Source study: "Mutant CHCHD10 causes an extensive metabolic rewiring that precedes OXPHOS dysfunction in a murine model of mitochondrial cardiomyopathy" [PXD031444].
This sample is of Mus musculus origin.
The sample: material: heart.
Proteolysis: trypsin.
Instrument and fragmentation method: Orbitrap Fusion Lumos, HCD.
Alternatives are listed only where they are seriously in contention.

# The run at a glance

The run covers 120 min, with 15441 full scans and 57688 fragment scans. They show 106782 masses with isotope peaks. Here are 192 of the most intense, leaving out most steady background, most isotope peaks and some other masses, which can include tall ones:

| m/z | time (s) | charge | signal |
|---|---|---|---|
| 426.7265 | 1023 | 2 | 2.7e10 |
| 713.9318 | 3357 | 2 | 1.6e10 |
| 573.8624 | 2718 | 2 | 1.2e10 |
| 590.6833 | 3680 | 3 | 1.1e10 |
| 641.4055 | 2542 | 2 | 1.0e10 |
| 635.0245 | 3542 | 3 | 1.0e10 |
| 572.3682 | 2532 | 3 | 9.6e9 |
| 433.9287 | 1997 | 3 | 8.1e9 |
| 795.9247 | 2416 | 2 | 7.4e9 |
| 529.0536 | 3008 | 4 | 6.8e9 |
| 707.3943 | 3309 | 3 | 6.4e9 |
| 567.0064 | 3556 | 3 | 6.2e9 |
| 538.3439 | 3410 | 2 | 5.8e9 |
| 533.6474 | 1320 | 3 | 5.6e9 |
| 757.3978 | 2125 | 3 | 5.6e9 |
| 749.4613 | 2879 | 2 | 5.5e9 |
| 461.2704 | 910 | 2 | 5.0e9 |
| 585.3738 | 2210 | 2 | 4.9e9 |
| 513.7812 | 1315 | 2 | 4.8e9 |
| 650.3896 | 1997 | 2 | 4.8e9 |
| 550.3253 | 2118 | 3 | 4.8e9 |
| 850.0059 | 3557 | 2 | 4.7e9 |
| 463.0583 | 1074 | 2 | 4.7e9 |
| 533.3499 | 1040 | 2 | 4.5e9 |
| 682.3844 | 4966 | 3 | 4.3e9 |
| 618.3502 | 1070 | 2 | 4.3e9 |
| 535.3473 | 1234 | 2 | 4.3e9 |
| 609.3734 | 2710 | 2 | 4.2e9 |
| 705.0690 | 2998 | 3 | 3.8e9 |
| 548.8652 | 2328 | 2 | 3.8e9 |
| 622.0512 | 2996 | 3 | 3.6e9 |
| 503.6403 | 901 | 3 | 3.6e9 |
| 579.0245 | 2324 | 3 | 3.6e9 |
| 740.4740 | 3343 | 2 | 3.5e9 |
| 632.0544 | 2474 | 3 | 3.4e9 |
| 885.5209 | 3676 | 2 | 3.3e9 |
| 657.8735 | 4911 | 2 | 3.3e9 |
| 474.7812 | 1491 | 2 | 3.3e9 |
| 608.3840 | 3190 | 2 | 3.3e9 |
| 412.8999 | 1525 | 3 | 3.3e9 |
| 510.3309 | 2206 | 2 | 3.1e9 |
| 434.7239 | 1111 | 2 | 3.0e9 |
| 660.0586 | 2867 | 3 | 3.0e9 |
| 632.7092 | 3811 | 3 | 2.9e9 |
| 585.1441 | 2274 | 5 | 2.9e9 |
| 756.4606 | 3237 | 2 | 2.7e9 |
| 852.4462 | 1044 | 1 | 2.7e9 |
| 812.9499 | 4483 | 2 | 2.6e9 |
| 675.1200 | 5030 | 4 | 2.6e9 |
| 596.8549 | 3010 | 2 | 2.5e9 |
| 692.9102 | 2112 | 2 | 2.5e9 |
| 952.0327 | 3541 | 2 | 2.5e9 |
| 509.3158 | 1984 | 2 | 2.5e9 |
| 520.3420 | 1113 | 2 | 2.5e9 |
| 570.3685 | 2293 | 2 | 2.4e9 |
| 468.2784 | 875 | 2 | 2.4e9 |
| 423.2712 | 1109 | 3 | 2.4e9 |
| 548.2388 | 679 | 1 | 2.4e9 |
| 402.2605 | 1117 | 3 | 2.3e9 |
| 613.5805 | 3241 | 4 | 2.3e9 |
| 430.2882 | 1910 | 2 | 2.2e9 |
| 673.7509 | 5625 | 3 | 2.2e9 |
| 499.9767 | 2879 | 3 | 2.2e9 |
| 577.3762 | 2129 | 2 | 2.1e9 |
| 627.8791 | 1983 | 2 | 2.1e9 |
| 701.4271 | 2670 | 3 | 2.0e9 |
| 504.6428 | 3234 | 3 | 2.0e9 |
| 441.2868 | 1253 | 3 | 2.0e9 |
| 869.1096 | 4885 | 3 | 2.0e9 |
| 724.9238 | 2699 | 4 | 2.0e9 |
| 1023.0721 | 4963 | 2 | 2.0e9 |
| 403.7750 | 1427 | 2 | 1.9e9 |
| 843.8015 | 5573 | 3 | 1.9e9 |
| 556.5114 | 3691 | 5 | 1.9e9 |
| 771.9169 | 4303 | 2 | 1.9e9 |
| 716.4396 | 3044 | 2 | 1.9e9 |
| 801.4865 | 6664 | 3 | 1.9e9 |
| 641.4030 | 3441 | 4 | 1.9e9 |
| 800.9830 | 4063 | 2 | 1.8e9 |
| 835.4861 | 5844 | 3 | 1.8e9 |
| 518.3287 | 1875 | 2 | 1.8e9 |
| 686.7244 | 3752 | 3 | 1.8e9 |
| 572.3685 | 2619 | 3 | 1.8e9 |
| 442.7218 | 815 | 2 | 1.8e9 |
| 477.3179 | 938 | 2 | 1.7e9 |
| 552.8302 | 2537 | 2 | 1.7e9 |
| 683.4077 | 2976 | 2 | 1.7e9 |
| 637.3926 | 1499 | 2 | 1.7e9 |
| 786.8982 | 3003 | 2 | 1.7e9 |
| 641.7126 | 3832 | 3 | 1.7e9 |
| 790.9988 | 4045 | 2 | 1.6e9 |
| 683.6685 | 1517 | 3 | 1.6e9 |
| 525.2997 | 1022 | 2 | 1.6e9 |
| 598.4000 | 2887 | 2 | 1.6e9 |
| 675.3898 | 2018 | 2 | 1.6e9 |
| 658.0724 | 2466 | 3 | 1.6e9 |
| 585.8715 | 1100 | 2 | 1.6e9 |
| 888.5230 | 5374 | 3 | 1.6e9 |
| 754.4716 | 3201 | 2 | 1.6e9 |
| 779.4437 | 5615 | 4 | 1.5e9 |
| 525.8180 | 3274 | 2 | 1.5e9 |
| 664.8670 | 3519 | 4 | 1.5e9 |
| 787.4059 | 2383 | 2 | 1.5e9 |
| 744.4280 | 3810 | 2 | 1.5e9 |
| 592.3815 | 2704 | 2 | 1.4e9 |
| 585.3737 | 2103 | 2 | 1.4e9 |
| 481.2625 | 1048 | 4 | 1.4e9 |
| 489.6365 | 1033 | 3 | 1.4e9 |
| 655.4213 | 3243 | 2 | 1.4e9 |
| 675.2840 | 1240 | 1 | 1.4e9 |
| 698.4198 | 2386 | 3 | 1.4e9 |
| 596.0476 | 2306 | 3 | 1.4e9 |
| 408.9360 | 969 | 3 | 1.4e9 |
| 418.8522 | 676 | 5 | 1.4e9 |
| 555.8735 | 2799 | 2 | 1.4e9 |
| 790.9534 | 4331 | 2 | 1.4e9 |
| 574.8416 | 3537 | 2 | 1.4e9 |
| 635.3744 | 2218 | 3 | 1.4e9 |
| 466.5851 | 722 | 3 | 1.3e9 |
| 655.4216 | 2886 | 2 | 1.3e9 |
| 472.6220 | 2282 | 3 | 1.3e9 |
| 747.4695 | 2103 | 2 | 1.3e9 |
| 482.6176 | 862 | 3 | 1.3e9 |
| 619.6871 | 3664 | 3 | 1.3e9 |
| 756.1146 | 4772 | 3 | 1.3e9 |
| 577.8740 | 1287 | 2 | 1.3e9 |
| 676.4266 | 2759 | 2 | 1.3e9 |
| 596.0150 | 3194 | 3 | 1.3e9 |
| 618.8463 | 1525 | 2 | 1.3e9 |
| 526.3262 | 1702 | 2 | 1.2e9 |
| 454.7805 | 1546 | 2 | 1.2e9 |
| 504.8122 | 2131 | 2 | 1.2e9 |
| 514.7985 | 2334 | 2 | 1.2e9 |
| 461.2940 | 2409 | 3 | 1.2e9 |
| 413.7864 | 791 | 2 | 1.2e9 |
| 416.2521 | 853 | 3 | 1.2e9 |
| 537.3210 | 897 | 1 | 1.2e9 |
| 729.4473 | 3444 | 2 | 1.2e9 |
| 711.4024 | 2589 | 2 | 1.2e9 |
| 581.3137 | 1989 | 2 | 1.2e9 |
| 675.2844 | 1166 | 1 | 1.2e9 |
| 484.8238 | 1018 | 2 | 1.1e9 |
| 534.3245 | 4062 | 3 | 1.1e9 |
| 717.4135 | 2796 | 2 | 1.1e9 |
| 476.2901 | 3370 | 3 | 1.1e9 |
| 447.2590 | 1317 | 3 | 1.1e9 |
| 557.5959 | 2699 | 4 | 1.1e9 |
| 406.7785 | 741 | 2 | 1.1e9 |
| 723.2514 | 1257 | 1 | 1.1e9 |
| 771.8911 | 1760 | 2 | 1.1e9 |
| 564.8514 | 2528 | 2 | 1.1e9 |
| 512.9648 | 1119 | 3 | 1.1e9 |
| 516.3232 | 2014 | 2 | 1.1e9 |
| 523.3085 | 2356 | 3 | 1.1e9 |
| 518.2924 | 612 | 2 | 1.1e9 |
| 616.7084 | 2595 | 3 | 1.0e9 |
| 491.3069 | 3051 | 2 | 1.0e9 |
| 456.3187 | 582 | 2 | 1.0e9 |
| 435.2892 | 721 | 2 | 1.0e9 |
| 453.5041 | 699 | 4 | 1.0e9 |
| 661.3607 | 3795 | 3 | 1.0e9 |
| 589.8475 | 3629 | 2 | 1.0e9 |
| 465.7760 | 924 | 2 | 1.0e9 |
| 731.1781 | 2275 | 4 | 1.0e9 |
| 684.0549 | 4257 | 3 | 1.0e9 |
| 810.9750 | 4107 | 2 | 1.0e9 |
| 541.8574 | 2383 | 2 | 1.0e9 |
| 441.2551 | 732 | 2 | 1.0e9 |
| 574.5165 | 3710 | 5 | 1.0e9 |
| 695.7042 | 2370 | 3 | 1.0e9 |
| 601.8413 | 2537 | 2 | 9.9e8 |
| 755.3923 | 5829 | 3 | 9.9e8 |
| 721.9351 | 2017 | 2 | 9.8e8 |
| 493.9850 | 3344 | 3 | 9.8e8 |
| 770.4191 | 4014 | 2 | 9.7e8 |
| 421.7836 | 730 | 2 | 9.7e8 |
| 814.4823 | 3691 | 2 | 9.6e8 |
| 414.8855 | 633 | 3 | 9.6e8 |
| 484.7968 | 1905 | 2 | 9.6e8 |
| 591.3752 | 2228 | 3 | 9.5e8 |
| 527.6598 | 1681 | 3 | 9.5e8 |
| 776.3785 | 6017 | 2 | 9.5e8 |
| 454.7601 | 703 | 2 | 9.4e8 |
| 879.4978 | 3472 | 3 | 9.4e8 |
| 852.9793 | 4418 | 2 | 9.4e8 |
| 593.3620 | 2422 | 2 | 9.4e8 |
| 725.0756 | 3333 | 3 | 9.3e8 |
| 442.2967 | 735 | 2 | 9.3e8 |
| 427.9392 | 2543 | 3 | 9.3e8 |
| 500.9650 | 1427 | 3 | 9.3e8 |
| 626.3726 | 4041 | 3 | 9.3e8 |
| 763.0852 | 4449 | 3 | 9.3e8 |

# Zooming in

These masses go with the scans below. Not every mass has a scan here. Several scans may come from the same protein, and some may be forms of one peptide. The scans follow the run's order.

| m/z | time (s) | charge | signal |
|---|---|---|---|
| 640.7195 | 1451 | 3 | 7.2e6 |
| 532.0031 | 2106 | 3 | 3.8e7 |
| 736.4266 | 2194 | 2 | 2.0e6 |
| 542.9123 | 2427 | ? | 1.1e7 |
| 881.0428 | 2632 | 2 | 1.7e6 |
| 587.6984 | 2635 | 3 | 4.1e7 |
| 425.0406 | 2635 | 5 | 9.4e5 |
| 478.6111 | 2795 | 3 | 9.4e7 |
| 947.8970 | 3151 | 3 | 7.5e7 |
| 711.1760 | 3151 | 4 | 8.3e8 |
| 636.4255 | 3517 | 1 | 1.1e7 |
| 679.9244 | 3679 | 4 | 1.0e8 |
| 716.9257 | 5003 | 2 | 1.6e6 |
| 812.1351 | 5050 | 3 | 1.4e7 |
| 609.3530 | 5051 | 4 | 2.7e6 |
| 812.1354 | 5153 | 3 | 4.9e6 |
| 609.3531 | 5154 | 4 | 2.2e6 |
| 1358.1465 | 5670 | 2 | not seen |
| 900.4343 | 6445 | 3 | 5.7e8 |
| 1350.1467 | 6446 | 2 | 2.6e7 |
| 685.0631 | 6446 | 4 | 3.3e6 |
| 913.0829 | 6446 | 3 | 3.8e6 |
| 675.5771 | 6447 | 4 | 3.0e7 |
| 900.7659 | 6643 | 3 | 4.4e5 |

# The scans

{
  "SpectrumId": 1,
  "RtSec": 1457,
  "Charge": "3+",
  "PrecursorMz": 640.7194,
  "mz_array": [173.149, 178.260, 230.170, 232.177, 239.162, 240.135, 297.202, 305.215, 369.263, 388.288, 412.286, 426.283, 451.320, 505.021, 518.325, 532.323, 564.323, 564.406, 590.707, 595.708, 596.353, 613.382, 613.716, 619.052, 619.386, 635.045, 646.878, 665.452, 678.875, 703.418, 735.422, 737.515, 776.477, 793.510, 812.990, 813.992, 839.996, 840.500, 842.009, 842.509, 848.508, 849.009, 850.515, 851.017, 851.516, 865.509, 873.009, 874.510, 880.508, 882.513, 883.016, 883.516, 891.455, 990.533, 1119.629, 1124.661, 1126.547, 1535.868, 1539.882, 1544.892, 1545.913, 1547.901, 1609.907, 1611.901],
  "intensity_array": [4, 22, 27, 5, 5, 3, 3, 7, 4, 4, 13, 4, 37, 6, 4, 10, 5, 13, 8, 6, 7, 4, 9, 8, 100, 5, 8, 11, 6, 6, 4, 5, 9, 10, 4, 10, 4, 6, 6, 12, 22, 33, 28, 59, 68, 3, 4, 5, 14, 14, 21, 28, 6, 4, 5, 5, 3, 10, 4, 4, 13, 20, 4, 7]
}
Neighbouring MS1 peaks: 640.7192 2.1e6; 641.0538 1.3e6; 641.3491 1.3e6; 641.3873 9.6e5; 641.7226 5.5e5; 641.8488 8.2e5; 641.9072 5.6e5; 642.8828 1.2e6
Assignment: [TMTpro]-K[TMTpro]NM[Oxidation]EQTIK[TMTpro]
P(correct): 0.90
Alternative assignments: none close
Fragment ions: tag ion (305.215), b1++ (369.263), b2++ (426.283), y1 (451.320), b4++ (564.323), y2 (564.406), p-CH4SO+++ (619.386), p-NH3+++ (635.045), y3 (665.452), b6++ (678.875), b7++ (735.422), b1 (737.515), y4-NH3 (776.477), y4 (793.510), y7-CH4SO (1119.629)

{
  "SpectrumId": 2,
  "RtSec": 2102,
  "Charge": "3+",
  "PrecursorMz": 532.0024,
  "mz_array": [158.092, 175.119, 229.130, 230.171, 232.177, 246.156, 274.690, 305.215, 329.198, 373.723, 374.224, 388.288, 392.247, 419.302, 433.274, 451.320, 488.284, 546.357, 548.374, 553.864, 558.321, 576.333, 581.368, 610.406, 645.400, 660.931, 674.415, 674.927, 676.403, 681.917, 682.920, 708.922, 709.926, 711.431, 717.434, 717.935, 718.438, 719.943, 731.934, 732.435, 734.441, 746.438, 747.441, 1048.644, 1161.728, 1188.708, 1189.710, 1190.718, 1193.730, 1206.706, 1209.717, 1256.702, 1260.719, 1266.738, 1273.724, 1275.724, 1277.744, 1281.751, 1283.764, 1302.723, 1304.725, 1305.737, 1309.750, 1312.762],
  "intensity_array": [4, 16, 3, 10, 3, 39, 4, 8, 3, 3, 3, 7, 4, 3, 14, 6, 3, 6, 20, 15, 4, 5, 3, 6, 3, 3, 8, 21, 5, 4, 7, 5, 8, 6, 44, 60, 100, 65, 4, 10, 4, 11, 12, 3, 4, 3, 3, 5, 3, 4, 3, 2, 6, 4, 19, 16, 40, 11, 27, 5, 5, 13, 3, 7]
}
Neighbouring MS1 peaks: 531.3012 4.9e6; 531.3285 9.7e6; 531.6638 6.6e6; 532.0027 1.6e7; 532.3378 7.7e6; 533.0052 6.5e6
Assignment: [TMTpro]-QIQK[TMTpro]LEAR
P(correct): 0.50
Alternative assignments: [TMTpro]-QLQK[TMTpro]LEAR (0.50)
Leucine and isoleucine cannot be told apart here.
Fragment ions, assuming the first: y1-NH3 (158.092), y1 (175.119), y2-NH3 (229.130), y2 (246.156), tag ion (305.215), b1 (433.274), y4 (488.284), b2 (546.357), b4++ (553.864), y7++ (581.368), b5++ (610.406), b3 (674.415), b6++ (674.927), y6 (1048.644), y7 (1161.728)

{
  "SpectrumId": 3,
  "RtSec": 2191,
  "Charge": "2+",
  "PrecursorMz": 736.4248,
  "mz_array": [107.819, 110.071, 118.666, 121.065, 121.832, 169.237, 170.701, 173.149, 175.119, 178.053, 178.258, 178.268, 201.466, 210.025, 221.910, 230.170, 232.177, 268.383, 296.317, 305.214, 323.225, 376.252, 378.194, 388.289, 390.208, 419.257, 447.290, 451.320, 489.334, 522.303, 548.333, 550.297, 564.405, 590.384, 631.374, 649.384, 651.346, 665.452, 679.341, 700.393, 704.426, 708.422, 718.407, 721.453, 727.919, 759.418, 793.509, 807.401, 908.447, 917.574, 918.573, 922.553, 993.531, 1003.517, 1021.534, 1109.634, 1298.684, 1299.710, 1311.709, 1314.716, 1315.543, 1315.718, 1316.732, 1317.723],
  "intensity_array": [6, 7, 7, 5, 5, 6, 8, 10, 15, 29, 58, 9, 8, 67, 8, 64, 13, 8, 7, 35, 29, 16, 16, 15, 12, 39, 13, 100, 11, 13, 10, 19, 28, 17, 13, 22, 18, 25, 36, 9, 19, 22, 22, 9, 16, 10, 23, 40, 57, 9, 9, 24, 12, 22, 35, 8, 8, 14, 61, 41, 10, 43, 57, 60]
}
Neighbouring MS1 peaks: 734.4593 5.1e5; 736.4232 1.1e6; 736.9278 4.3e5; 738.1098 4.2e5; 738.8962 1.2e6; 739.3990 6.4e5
Compared with scan 1, the neutral mass is about 448.30 Da lighter. Recurring here: that scan's y1, y2, y3 and y4.
Assignment: [TMTpro]-NMEQTIK[TMTpro]
P(correct): 0.99
Alternative assignments: none close
Fragment ions: tag ion (305.214), b1 (419.257), y1 (451.320), a2 (522.303), b2 (550.297), y2 (564.405), a3 (651.346), y3 (665.452), b3 (679.341), p-NH3++ (727.919), y4 (793.509), b4 (807.401), b5 (908.447), y5 (922.553), a6 (993.531), b6-H2O (1003.517), b6 (1021.534)

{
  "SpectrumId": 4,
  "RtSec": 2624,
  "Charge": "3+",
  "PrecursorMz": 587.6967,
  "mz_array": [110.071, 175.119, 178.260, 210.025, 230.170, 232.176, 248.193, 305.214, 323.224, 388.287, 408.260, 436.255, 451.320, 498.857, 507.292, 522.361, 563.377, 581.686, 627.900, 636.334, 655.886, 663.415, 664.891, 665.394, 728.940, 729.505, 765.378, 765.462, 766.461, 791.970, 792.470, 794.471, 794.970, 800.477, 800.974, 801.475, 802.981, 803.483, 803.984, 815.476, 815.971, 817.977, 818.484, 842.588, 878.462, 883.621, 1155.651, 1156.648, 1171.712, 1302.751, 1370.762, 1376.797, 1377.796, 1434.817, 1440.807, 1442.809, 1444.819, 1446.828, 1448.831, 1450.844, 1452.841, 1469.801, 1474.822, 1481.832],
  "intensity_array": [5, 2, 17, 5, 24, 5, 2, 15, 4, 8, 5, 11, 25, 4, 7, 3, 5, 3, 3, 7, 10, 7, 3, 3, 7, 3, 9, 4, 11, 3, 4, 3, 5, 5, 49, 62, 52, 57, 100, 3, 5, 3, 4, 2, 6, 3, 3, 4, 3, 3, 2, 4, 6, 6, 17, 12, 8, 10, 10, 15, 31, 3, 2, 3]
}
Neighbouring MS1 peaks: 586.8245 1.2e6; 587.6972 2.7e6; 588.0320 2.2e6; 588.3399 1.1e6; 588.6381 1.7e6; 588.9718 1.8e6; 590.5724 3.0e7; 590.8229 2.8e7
Assignment: [TMTpro]-MAEELK[TMTpro]K[TMTpro]
P(correct): 0.90
Alternative assignments: none close
Fragment ions: tag ion (305.214), a1 (408.260), b1 (436.255), y1 (451.320), y3++ (498.857), b2 (507.292), y4++ (563.377), y5++ (627.900), b3 (636.334), b6++ (655.886), y6++ (663.415), b4 (765.378), b5 (878.462), y2 (883.621)

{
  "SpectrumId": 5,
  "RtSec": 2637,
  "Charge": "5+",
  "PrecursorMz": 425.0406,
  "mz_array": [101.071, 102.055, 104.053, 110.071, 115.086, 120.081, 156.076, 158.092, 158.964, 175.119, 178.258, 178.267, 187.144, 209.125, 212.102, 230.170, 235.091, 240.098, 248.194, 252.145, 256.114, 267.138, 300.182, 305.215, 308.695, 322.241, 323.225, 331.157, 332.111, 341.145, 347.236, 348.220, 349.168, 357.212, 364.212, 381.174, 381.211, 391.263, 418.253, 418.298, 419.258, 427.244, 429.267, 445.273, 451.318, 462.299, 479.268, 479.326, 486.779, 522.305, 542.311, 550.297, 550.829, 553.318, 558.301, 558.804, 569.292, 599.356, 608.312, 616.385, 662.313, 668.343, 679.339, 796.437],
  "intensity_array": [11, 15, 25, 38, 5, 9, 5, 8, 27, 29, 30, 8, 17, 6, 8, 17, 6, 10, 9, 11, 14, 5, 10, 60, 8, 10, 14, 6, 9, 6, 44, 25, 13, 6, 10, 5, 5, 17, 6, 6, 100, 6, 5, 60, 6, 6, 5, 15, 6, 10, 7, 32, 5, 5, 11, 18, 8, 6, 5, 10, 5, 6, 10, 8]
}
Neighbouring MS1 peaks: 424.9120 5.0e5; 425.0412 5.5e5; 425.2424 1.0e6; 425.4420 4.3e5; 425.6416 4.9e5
Relative to scan 3, the neutral mass is about 649.33 Da heavier. Shared peaks include that scan's b1, b2 and b3.
Assignment: [TMTpro]-NMEQTIK[TMTpro]DLQHR
P(correct): 0.99
Alternative assignments: none close
Fragment ions: imm Q (101.071), imm E (102.055), imm M (104.053), imm H (110.071), y1-NH3 (158.092), y1 (175.119), tag ion (305.215), a1 (391.263), b1 (419.258), a2 (522.305), y6-NH3++ (542.311), b2 (550.297), y6++ (550.829), y4 (553.318), b3-NH3 (662.313), y5 (668.343), b3 (679.339)

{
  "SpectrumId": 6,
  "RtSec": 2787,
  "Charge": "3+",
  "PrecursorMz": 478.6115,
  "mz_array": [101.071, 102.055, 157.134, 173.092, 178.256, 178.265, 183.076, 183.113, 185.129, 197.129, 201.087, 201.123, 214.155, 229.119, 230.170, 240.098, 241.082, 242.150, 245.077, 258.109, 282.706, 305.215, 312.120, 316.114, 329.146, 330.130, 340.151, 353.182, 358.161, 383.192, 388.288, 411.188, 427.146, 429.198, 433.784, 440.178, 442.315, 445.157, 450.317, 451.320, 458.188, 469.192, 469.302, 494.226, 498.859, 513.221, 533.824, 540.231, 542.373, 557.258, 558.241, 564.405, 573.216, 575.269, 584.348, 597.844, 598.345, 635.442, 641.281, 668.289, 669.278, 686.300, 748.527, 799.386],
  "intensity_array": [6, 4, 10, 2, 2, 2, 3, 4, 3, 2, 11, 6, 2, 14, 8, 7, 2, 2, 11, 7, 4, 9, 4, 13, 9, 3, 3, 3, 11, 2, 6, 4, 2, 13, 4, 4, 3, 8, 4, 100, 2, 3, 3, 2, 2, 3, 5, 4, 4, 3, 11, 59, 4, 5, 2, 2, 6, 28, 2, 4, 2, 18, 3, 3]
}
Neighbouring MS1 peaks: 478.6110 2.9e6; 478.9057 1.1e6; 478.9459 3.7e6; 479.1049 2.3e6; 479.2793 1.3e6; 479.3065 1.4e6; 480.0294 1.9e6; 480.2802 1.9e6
Assignment: LDEAEQLALK[TMTpro]
P(correct): 0.50
Alternative assignments: LDEAEQIALK[TMTpro] (0.50)
Leucine and isoleucine cannot be told apart here.
Fragment ions, assuming the first: imm Q (101.071), imm E (102.055), internal LA-CO (157.134), internal EA-CO (173.092), internal EA-H2O (183.076), internal LA (185.129), internal EA (201.087), a2 (201.123), internal QL-CO (214.155), b2 (229.119), internal EQ-H2O (240.098), internal QL (242.150), internal DE (245.077), internal EQ (258.109), y2++ (282.706), tag ion (305.215), internal EAE-H2O (312.120), internal DEA (316.114), internal AEQ (329.146), internal EAE (330.130), b3-H2O (340.151), b3 (358.161), b4-H2O (411.188), b4 (429.198), internal DEAE (445.157), y1 (451.320), internal EAEQ (458.188), b5-H2O (540.231), b5 (558.241), y2 (564.405), y3 (635.442), b6-H2O (668.289), b6-NH3 (669.278), b6 (686.300), y4 (748.527), b7 (799.386)

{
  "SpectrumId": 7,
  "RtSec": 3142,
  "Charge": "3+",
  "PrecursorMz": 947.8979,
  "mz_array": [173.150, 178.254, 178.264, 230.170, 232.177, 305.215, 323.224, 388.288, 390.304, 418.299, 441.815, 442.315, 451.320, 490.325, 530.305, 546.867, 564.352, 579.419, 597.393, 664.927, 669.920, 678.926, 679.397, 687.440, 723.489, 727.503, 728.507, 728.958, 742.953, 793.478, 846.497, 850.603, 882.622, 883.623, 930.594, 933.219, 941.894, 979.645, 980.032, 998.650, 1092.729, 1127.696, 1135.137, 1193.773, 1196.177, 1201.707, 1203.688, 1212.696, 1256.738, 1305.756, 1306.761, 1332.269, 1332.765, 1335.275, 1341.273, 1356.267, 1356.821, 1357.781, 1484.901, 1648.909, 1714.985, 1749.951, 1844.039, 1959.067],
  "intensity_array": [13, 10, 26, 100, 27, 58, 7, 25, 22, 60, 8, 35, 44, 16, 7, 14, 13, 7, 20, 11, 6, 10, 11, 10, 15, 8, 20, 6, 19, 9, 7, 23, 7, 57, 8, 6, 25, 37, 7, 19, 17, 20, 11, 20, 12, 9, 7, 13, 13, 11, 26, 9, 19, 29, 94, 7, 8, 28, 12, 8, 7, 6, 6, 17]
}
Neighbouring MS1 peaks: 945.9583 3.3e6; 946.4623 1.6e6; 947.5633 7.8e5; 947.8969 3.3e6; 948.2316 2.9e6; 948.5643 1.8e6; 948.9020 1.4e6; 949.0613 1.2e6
Assignment: [TMTpro]-IK[TMTpro]ELTYQTEEDK[TMTpro]K[TMTpro]
P(correct): 0.99
Alternative assignments: none close
Fragment ions: tag ion (305.215), a1 (390.304), b1 (418.299), y2++ (442.315), y1 (451.320), b3++ (490.325), b4++ (546.867), y4++ (564.352), b5++ (597.393), b6-H2O++ (669.920), b6++ (678.926), y6++ (679.397), b7++ (742.953), b8++ (793.478), b2 (850.603), y2 (883.623), p-H2O+++ (941.894), b3 (979.645), b11++ (980.032), y3 (998.650), b4 (1092.729), y4 (1127.696), b5 (1193.773), b12++ (1196.177), y12-H2O++ (1203.688), y12++ (1212.696), y5 (1256.738), y6 (1357.781), b7 (1484.901), y8 (1648.909), b9 (1714.985), y9 (1749.951), b10 (1844.039), b11 (1959.067)

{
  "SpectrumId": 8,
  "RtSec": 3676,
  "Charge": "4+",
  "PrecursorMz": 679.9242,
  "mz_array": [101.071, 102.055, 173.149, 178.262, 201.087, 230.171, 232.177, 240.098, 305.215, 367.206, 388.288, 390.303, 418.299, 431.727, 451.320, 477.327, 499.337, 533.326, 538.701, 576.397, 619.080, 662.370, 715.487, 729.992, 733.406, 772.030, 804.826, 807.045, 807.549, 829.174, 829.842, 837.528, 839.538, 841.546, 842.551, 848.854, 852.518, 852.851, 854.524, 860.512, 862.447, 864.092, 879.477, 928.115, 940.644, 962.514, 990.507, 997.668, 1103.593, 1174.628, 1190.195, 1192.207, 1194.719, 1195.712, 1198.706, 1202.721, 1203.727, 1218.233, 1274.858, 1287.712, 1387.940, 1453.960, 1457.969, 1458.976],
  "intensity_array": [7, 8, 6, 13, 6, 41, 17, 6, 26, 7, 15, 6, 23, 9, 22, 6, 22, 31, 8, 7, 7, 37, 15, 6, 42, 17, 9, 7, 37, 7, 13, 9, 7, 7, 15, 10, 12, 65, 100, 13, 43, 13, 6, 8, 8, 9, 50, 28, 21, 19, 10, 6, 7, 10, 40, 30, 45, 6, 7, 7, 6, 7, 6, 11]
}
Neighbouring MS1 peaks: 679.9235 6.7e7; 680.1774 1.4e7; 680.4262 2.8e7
Assignment: [TMTpro]-LDEAEQLALK[TMTpro]GGK[TMTpro]K[TMTpro]
P(correct): 0.50
Alternative assignments: [TMTpro]-LDEAEQIALK[TMTpro]GGK[TMTpro]K[TMTpro] (0.50)
Leucine and isoleucine cannot be told apart here.
Fragment ions, assuming the first: imm Q (101.071), imm E (102.055), internal EA (201.087), tag ion (305.215), a1 (390.303), b1 (418.299), y1 (451.320), y5+++ (477.327), y4++ (499.337), b2 (533.326), y7+++ (538.701), y8+++ (576.397), y9+++ (619.080), b3 (662.370), y5++ (715.487), b4 (733.406), y6++ (772.030), y7++ (807.549), b10++ (860.512), b5 (862.447), y8++ (864.092), y9++ (928.115), y3 (940.644), a6 (962.514), b6 (990.507), y4 (997.668), b7 (1103.593), b8 (1174.628), b9 (1287.712)

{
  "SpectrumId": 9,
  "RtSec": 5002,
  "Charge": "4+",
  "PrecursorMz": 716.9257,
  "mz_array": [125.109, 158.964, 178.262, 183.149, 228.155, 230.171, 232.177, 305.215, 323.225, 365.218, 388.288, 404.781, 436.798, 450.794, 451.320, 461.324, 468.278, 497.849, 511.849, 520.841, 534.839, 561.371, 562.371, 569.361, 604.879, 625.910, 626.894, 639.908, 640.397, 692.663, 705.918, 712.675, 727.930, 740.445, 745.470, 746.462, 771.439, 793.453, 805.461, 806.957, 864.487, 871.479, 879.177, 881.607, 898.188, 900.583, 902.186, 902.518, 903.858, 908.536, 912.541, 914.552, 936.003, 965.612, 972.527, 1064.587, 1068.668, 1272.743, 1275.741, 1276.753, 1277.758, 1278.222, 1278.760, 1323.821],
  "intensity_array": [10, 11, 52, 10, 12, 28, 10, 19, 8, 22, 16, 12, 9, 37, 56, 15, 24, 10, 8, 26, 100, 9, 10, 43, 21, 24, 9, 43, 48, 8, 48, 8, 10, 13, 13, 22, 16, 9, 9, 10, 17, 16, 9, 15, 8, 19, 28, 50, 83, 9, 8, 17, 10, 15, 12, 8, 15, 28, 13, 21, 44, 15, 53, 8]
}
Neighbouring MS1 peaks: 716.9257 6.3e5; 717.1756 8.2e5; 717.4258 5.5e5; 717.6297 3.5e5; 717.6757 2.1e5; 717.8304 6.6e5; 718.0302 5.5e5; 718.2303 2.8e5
Assignment: [TMTpro]-K[TMTpro]AITDAAMM[Oxidation]AE[Dehydrated]ELK[TMTpro]K[TMTpro]
P(correct): 0.45
Alternative assignments: [TMTpro]-K[TMTpro]AITDAAMM[Oxidation]AEE[Dehydrated]LK[TMTpro]K[TMTpro] (0.45)
Positional isomers that this scan does not fully resolve.
Fragment ions, assuming the first: tag ion (305.215), b2++ (404.781), y1 (451.320), b3++ (461.324), b4++ (511.849), b5++ (569.361), b6++ (604.879), b7++ (640.397), b8++ (705.918), p-NH3++++ (712.675), y7++ (727.930), y8++ (793.453), b14+++ (805.461), y10++ (864.487), y12++ (972.527), y14++ (1064.587)

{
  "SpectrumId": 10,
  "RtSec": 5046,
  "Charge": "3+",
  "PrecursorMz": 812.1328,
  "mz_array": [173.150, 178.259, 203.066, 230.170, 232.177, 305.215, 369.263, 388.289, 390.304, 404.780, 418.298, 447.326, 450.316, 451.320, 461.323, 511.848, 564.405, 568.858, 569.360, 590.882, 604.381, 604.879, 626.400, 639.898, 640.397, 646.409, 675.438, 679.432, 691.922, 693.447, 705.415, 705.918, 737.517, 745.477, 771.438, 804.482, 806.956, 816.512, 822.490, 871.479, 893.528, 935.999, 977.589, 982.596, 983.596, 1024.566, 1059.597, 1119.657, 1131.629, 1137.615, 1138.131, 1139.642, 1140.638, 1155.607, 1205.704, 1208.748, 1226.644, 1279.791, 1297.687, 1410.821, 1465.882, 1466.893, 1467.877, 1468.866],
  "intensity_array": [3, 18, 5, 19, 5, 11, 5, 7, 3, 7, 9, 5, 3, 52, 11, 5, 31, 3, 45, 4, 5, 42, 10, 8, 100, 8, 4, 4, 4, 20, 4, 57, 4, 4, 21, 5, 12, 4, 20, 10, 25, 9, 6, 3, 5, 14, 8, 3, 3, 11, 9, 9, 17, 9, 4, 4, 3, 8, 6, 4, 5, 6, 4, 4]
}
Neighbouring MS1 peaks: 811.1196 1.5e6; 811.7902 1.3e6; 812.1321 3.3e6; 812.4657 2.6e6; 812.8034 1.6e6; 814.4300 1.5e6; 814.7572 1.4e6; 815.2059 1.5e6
Assignment: [TMTpro]-K[TMTpro]AITDAAMMAEELK[TMTpro]
P(correct): 0.99
Alternative assignments: none close
Fragment ions: tag ion (305.215), b1++ (369.263), b2++ (404.780), y1 (451.320), b3++ (461.323), b4++ (511.848), y2 (564.405), b5++ (569.360), b6++ (604.879), b7++ (640.397), y3-H2O (675.438), y3 (693.447), b8++ (705.918), b1 (737.517), b9++ (771.438), y4-H2O (804.482), b10++ (806.956), y4 (822.490), b11++ (871.479), y5 (893.528), b12++ (935.999), y6 (1024.566), y7 (1155.607), b6 (1208.748), y8 (1226.644), b7 (1279.791), y9 (1297.687), b8 (1410.821)

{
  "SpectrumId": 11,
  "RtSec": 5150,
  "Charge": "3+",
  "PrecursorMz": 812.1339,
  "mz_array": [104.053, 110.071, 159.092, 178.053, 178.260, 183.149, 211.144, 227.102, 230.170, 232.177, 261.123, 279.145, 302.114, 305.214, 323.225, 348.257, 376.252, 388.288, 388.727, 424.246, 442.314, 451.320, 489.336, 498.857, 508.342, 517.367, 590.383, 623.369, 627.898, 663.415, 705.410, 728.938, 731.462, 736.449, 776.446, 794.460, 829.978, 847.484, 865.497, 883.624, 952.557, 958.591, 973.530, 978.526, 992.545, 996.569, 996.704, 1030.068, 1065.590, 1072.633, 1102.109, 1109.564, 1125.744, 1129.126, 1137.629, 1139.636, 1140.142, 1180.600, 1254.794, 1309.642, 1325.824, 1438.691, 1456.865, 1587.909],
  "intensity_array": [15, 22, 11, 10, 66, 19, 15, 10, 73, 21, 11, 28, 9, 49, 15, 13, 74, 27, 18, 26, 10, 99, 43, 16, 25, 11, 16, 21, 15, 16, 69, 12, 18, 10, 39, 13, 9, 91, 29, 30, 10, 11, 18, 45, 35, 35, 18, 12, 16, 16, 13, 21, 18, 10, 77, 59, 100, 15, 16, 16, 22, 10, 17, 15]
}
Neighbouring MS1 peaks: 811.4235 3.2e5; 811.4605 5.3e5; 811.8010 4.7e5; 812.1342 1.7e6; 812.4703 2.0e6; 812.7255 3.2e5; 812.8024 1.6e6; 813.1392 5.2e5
Against scan 4, the neutral mass is about 673.31 Da heavier. Recurring here: that scan's y1, y2, y3++, y5++ and y6++. Moved by the same mass, divided by the ion's charge: that scan's b1 to 1109.564 (b8 here), b2 to 1180.600 (b9 here), b3 to 1309.642 (b10 here), b4 to 1438.691 (b11 here), b6++ to 992.545 (b13++ here).
Assignment: [TMTpro]-AITDAAMMAEELK[TMTpro]K[TMTpro]
P(correct): 0.99
Alternative assignments: none close
Fragment ions: imm M (104.053), tag ion (305.214), a1 (348.257), b1 (376.252), y2++ (442.314), y1 (451.320), b2 (489.336), y3++ (498.857), b3 (590.383), y5++ (627.898), y6++ (663.415), b4 (705.410), y7++ (728.938), b5 (776.446), y8++ (794.460), y9++ (829.978), b6 (847.484), y10++ (865.497), y2 (883.624), y12++ (973.530), b7 (978.526), b13++ (992.545), y3 (996.704), y13++ (1030.068), b8 (1109.564), y4 (1125.744), b9 (1180.600), y5 (1254.794), b10 (1309.642), y6 (1325.824), b11 (1438.691), y7 (1456.865), y8 (1587.909)

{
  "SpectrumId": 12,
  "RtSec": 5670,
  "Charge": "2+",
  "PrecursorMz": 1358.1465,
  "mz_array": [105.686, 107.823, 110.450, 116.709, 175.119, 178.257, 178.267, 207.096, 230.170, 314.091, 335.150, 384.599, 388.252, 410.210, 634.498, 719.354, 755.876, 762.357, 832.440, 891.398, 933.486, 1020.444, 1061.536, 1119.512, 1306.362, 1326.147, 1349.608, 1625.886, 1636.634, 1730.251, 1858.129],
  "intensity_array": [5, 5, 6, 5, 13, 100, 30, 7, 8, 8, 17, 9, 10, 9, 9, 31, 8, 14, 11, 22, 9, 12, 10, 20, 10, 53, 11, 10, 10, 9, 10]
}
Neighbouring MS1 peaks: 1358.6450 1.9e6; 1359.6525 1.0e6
Assignment: [TMTpro]-M[Oxidation]ESDLTQLQTEVEEAVQEC[Carbamidomethyl]R
P(correct): 0.90
Alternative assignments: none close
Fragment ions: y1 (175.119), y2 (335.150), b4-CH4SO (719.354), y6 (762.357), b5-CH4SO (832.440), y7 (891.398), b6-CH4SO (933.486), y8 (1020.444), y9 (1119.512), p-CH4SO++ (1326.147), y11 (1349.608)

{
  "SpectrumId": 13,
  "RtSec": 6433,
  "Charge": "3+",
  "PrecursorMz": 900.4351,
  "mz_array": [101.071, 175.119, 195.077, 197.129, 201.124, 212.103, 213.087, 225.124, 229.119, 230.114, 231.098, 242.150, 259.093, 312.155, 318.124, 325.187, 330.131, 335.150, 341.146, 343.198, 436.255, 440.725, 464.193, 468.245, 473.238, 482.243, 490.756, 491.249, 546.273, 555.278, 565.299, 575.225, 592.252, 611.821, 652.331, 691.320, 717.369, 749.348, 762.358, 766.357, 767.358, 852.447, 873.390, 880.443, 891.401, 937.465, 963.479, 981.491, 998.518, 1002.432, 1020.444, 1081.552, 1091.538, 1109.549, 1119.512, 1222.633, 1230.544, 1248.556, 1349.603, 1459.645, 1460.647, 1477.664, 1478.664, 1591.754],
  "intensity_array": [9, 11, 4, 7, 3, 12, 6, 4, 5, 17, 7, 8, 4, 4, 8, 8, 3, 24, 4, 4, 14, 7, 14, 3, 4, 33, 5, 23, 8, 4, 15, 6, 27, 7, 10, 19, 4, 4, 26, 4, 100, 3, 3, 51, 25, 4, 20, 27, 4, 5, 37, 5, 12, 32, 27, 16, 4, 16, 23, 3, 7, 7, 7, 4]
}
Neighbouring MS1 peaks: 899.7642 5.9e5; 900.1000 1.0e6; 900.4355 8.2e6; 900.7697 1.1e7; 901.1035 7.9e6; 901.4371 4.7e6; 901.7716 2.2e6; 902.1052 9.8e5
Relative to scan 12, the neutral mass is about 15.99 Da lighter. Shared peaks include that scan's y1, y2, y6, y7, y8, y9 and y11.
Assignment: [TMTpro]-MESDLTQLQTEVEEAVQEC[Carbamidomethyl]R
P(correct): 0.99
Alternative assignments: none close
Fragment ions: imm Q (101.071), y1 (175.119), internal DL-CO (201.124), internal TQ-H2O (212.103), internal TE-H2O (213.087), internal DL (229.119), internal TQ (230.114), internal TE (231.098), internal QL (242.150), internal EE (259.093), y2-NH3 (318.124), internal LTQ-H2O (325.187), internal EEA (330.131), y2 (335.150), internal LTQ (343.198), b1 (436.255), y3 (464.193), b2 (565.299), y4-NH3 (575.225), y4 (592.252), b3 (652.331), y5 (691.320), b4-H2O (749.348), y6 (762.358), b4 (767.358), a5 (852.447), y7-H2O (873.390), b5 (880.443), y7 (891.401), b6-H2O (963.479), b6 (981.491), y8-H2O (1002.432), y8 (1020.444), a7 (1081.552), b7-H2O (1091.538), b7 (1109.549), y9 (1119.512), b8 (1222.633), y10-H2O (1230.544), y10 (1248.556), y11 (1349.603), y12-H2O (1459.645), y12-NH3 (1460.647), y12 (1477.664), y12 13C (1478.664)

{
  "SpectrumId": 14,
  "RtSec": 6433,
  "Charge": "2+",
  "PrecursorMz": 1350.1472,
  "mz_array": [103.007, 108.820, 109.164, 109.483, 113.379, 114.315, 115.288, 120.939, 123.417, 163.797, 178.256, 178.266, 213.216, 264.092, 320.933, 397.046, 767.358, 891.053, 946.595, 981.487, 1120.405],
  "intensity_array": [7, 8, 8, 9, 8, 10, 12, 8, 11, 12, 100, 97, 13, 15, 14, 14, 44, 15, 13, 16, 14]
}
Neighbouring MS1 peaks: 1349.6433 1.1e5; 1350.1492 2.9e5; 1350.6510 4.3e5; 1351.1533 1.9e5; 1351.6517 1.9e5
Assignment: [TMTpro]-MESDLTQLQTEVEEAVQEC[Carbamidomethyl]R
P(correct): 0.60
Alternative assignments: none close
Fragment ions: b4 (767.358), b6 (981.487)

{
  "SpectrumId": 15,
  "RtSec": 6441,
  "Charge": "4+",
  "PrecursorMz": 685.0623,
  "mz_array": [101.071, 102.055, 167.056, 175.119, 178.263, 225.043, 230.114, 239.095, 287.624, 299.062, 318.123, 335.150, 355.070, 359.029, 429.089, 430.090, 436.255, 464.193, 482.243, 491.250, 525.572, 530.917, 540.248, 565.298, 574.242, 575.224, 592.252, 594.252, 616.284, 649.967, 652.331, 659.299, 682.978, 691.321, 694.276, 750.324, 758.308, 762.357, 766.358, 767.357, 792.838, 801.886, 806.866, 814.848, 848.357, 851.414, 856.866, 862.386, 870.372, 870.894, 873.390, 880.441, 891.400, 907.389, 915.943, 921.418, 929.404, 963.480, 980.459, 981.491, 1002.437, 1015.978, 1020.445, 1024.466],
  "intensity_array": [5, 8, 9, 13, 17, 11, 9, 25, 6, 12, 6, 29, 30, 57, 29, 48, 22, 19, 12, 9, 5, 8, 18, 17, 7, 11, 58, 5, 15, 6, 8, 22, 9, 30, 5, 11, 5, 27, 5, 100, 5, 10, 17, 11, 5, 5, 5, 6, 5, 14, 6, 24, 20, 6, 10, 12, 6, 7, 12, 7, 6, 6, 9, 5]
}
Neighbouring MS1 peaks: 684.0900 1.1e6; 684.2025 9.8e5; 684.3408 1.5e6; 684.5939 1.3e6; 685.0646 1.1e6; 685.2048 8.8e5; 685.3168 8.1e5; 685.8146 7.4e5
Against scan 13, the neutral mass is about 37.94 Da heavier. The peaks in common include scan 13's y1, y2, y3, y4, y5, y6, y7 and y8.
Assignment: [TMTpro]-MESDLTQLQTEVEEAVQEC[Carbamidomethyl]R + a calcium ion in place of two protons (+37.947 Da) (site open)
P(correct): 0.90
Alternative assignments: none close
Fragment ions: imm Q (101.071), imm E (102.055), y1 (175.119), internal TQ (230.114), y4-H2O++ (287.624), y2-NH3 (318.123), y2 (335.150), b1 (436.255), y3 (464.193), b2 (565.298), y4-H2O (574.242), y4-NH3 (575.224), y4 (592.252), b3 (652.331), y5 (691.321), y11++ (694.276), y12++ (758.308), y6 (762.357), b4 (767.357), y13++ (814.848), y14-NH3++ (870.372), y7-H2O (873.390), b5 (880.441), y7 (891.400), y15++ (929.404), b6-H2O (963.480), b6 (981.491), y8-H2O (1002.437), y8 (1020.445)

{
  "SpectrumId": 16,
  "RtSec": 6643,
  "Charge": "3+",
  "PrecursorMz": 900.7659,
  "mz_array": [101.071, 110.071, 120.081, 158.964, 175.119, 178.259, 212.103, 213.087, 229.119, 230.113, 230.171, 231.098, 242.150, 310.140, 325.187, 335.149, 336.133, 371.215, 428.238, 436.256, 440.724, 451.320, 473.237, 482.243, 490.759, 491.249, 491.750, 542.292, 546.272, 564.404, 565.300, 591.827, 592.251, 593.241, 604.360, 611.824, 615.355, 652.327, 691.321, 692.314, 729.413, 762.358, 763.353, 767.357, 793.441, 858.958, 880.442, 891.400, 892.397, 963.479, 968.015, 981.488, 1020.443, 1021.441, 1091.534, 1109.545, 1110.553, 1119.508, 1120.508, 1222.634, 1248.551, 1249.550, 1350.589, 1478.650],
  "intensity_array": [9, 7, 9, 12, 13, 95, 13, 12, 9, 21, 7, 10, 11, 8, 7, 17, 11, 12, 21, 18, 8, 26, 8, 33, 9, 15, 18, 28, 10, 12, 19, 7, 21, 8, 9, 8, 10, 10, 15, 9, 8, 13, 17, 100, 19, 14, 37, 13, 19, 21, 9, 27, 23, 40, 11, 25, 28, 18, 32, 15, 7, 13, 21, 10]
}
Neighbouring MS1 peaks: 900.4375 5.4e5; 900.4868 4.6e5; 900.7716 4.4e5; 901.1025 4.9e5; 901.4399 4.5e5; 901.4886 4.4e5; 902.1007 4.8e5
Assignment: [TMTpro]-MESDLTQLQTEVEEAVQEC[Carbamidomethyl]R selected as M+1
P(correct): 0.40
Alternative assignments: [TMTpro]-MESDLTQLQ[Deamidated]TEVEEAVQEC[Carbamidomethyl]R (0.10)
Fragment ions, assuming the first: imm Q (101.071), y1 (175.119), y2 (335.149), b1 (436.256), b2 (565.300), y4 (592.251), b3 (652.327), y5 (691.321), y6 (762.358), b4 (767.357), b5 (880.442), y7 (891.400), y7 13C (892.397), b6-H2O (963.479), b6 (981.488), y8 (1020.443), y8 13C (1021.441), b7-H2O (1091.534), b7 (1109.545), b7 13C (1110.553), y9 (1119.508), y9 13C (1120.508), b8 (1222.634), y10 (1248.551), y10 13C (1249.550)

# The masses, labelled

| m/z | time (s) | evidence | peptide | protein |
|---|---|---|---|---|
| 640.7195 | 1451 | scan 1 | [TMTpro]-K[TMTpro]NM[Oxidation]EQTIK[TMTpro] | Myh6 (or a close relative) |
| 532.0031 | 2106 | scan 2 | [TMTpro]-QIQK[TMTpro]LEAR (I or L uncertain) | Myh6 (or a close relative) |
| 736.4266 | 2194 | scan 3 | [TMTpro]-NMEQTIK[TMTpro] | Myh6 (or a close relative) |
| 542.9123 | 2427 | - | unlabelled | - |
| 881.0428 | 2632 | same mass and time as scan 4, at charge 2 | [TMTpro]-MAEELK[TMTpro]K[TMTpro] | Myh6 (or a close relative) |
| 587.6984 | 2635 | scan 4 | [TMTpro]-MAEELK[TMTpro]K[TMTpro] | Myh6 (or a close relative) |
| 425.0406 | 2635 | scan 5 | [TMTpro]-NMEQTIK[TMTpro]DLQHR | Myh6 (or a close relative) |
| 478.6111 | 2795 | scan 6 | LDEAEQLALK[TMTpro] (I or L uncertain) | Myh6 (or a close relative) |
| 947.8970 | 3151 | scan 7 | [TMTpro]-IK[TMTpro]ELTYQTEEDK[TMTpro]K[TMTpro] | Myh6 |
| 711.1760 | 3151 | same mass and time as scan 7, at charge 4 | [TMTpro]-IK[TMTpro]ELTYQTEEDK[TMTpro]K[TMTpro] | Myh6 |
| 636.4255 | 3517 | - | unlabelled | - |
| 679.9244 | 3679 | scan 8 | [TMTpro]-LDEAEQLALK[TMTpro]GGK[TMTpro]K[TMTpro] (I or L uncertain) | Myh6 (or a close relative) |
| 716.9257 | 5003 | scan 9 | [TMTpro]-K[TMTpro]AITDAAMM[Oxidation]AE[Dehydrated]ELK[TMTpro]K[TMTpro] (site uncertain) | Myh6 (or a close relative) |
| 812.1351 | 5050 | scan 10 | [TMTpro]-K[TMTpro]AITDAAMMAEELK[TMTpro] | Myh6 (or a close relative) |
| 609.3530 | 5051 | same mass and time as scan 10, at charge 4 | [TMTpro]-K[TMTpro]AITDAAMMAEELK[TMTpro] | Myh6 (or a close relative) |
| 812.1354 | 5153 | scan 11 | [TMTpro]-AITDAAMMAEELK[TMTpro]K[TMTpro] | Myh6 (or a close relative) |
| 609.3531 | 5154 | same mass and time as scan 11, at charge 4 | [TMTpro]-AITDAAMMAEELK[TMTpro]K[TMTpro] | Myh6 (or a close relative) |
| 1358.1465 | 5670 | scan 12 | [TMTpro]-M[Oxidation]ESDLTQLQTEVEEAVQEC[Carbamidomethyl]R | Myh6 |
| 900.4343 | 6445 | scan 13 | [TMTpro]-MESDLTQLQTEVEEAVQEC[Carbamidomethyl]R | Myh6 |
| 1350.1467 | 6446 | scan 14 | [TMTpro]-MESDLTQLQTEVEEAVQEC[Carbamidomethyl]R (uncertain) | Myh6, if the peptide is right |
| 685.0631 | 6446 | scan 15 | [TMTpro]-MESDLTQLQTEVEEAVQEC[Carbamidomethyl]R with a calcium ion in place of two protons (+37.947 Da); the site is not settled | Myh6 |
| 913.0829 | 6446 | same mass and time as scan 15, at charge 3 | [TMTpro]-MESDLTQLQTEVEEAVQEC[Carbamidomethyl]R plus a calcium ion in place of two protons (+37.947 Da), site not determined | Myh6 |
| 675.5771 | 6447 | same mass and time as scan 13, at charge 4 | [TMTpro]-MESDLTQLQTEVEEAVQEC[Carbamidomethyl]R | Myh6 |
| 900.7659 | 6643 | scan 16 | [TMTpro]-MESDLTQLQTEVEEAVQEC[Carbamidomethyl]R selected as M+1 (only a guess) | Myh6, if the peptide is right |

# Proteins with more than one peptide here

- Scans 1, 2, 3, 4, 5, 6, 7, 8, 9, 10, 11, 12, 13 and 15: 12 peptides of Myosin-6 (Myh6, Q02566). These scans cover residues 1732-1751, 1759-1773, 1786-1820 and 1849-1861 of its 1938 residues. 10 of the peptides could also come from a close relative. Scans 14 and 16 may belong here too.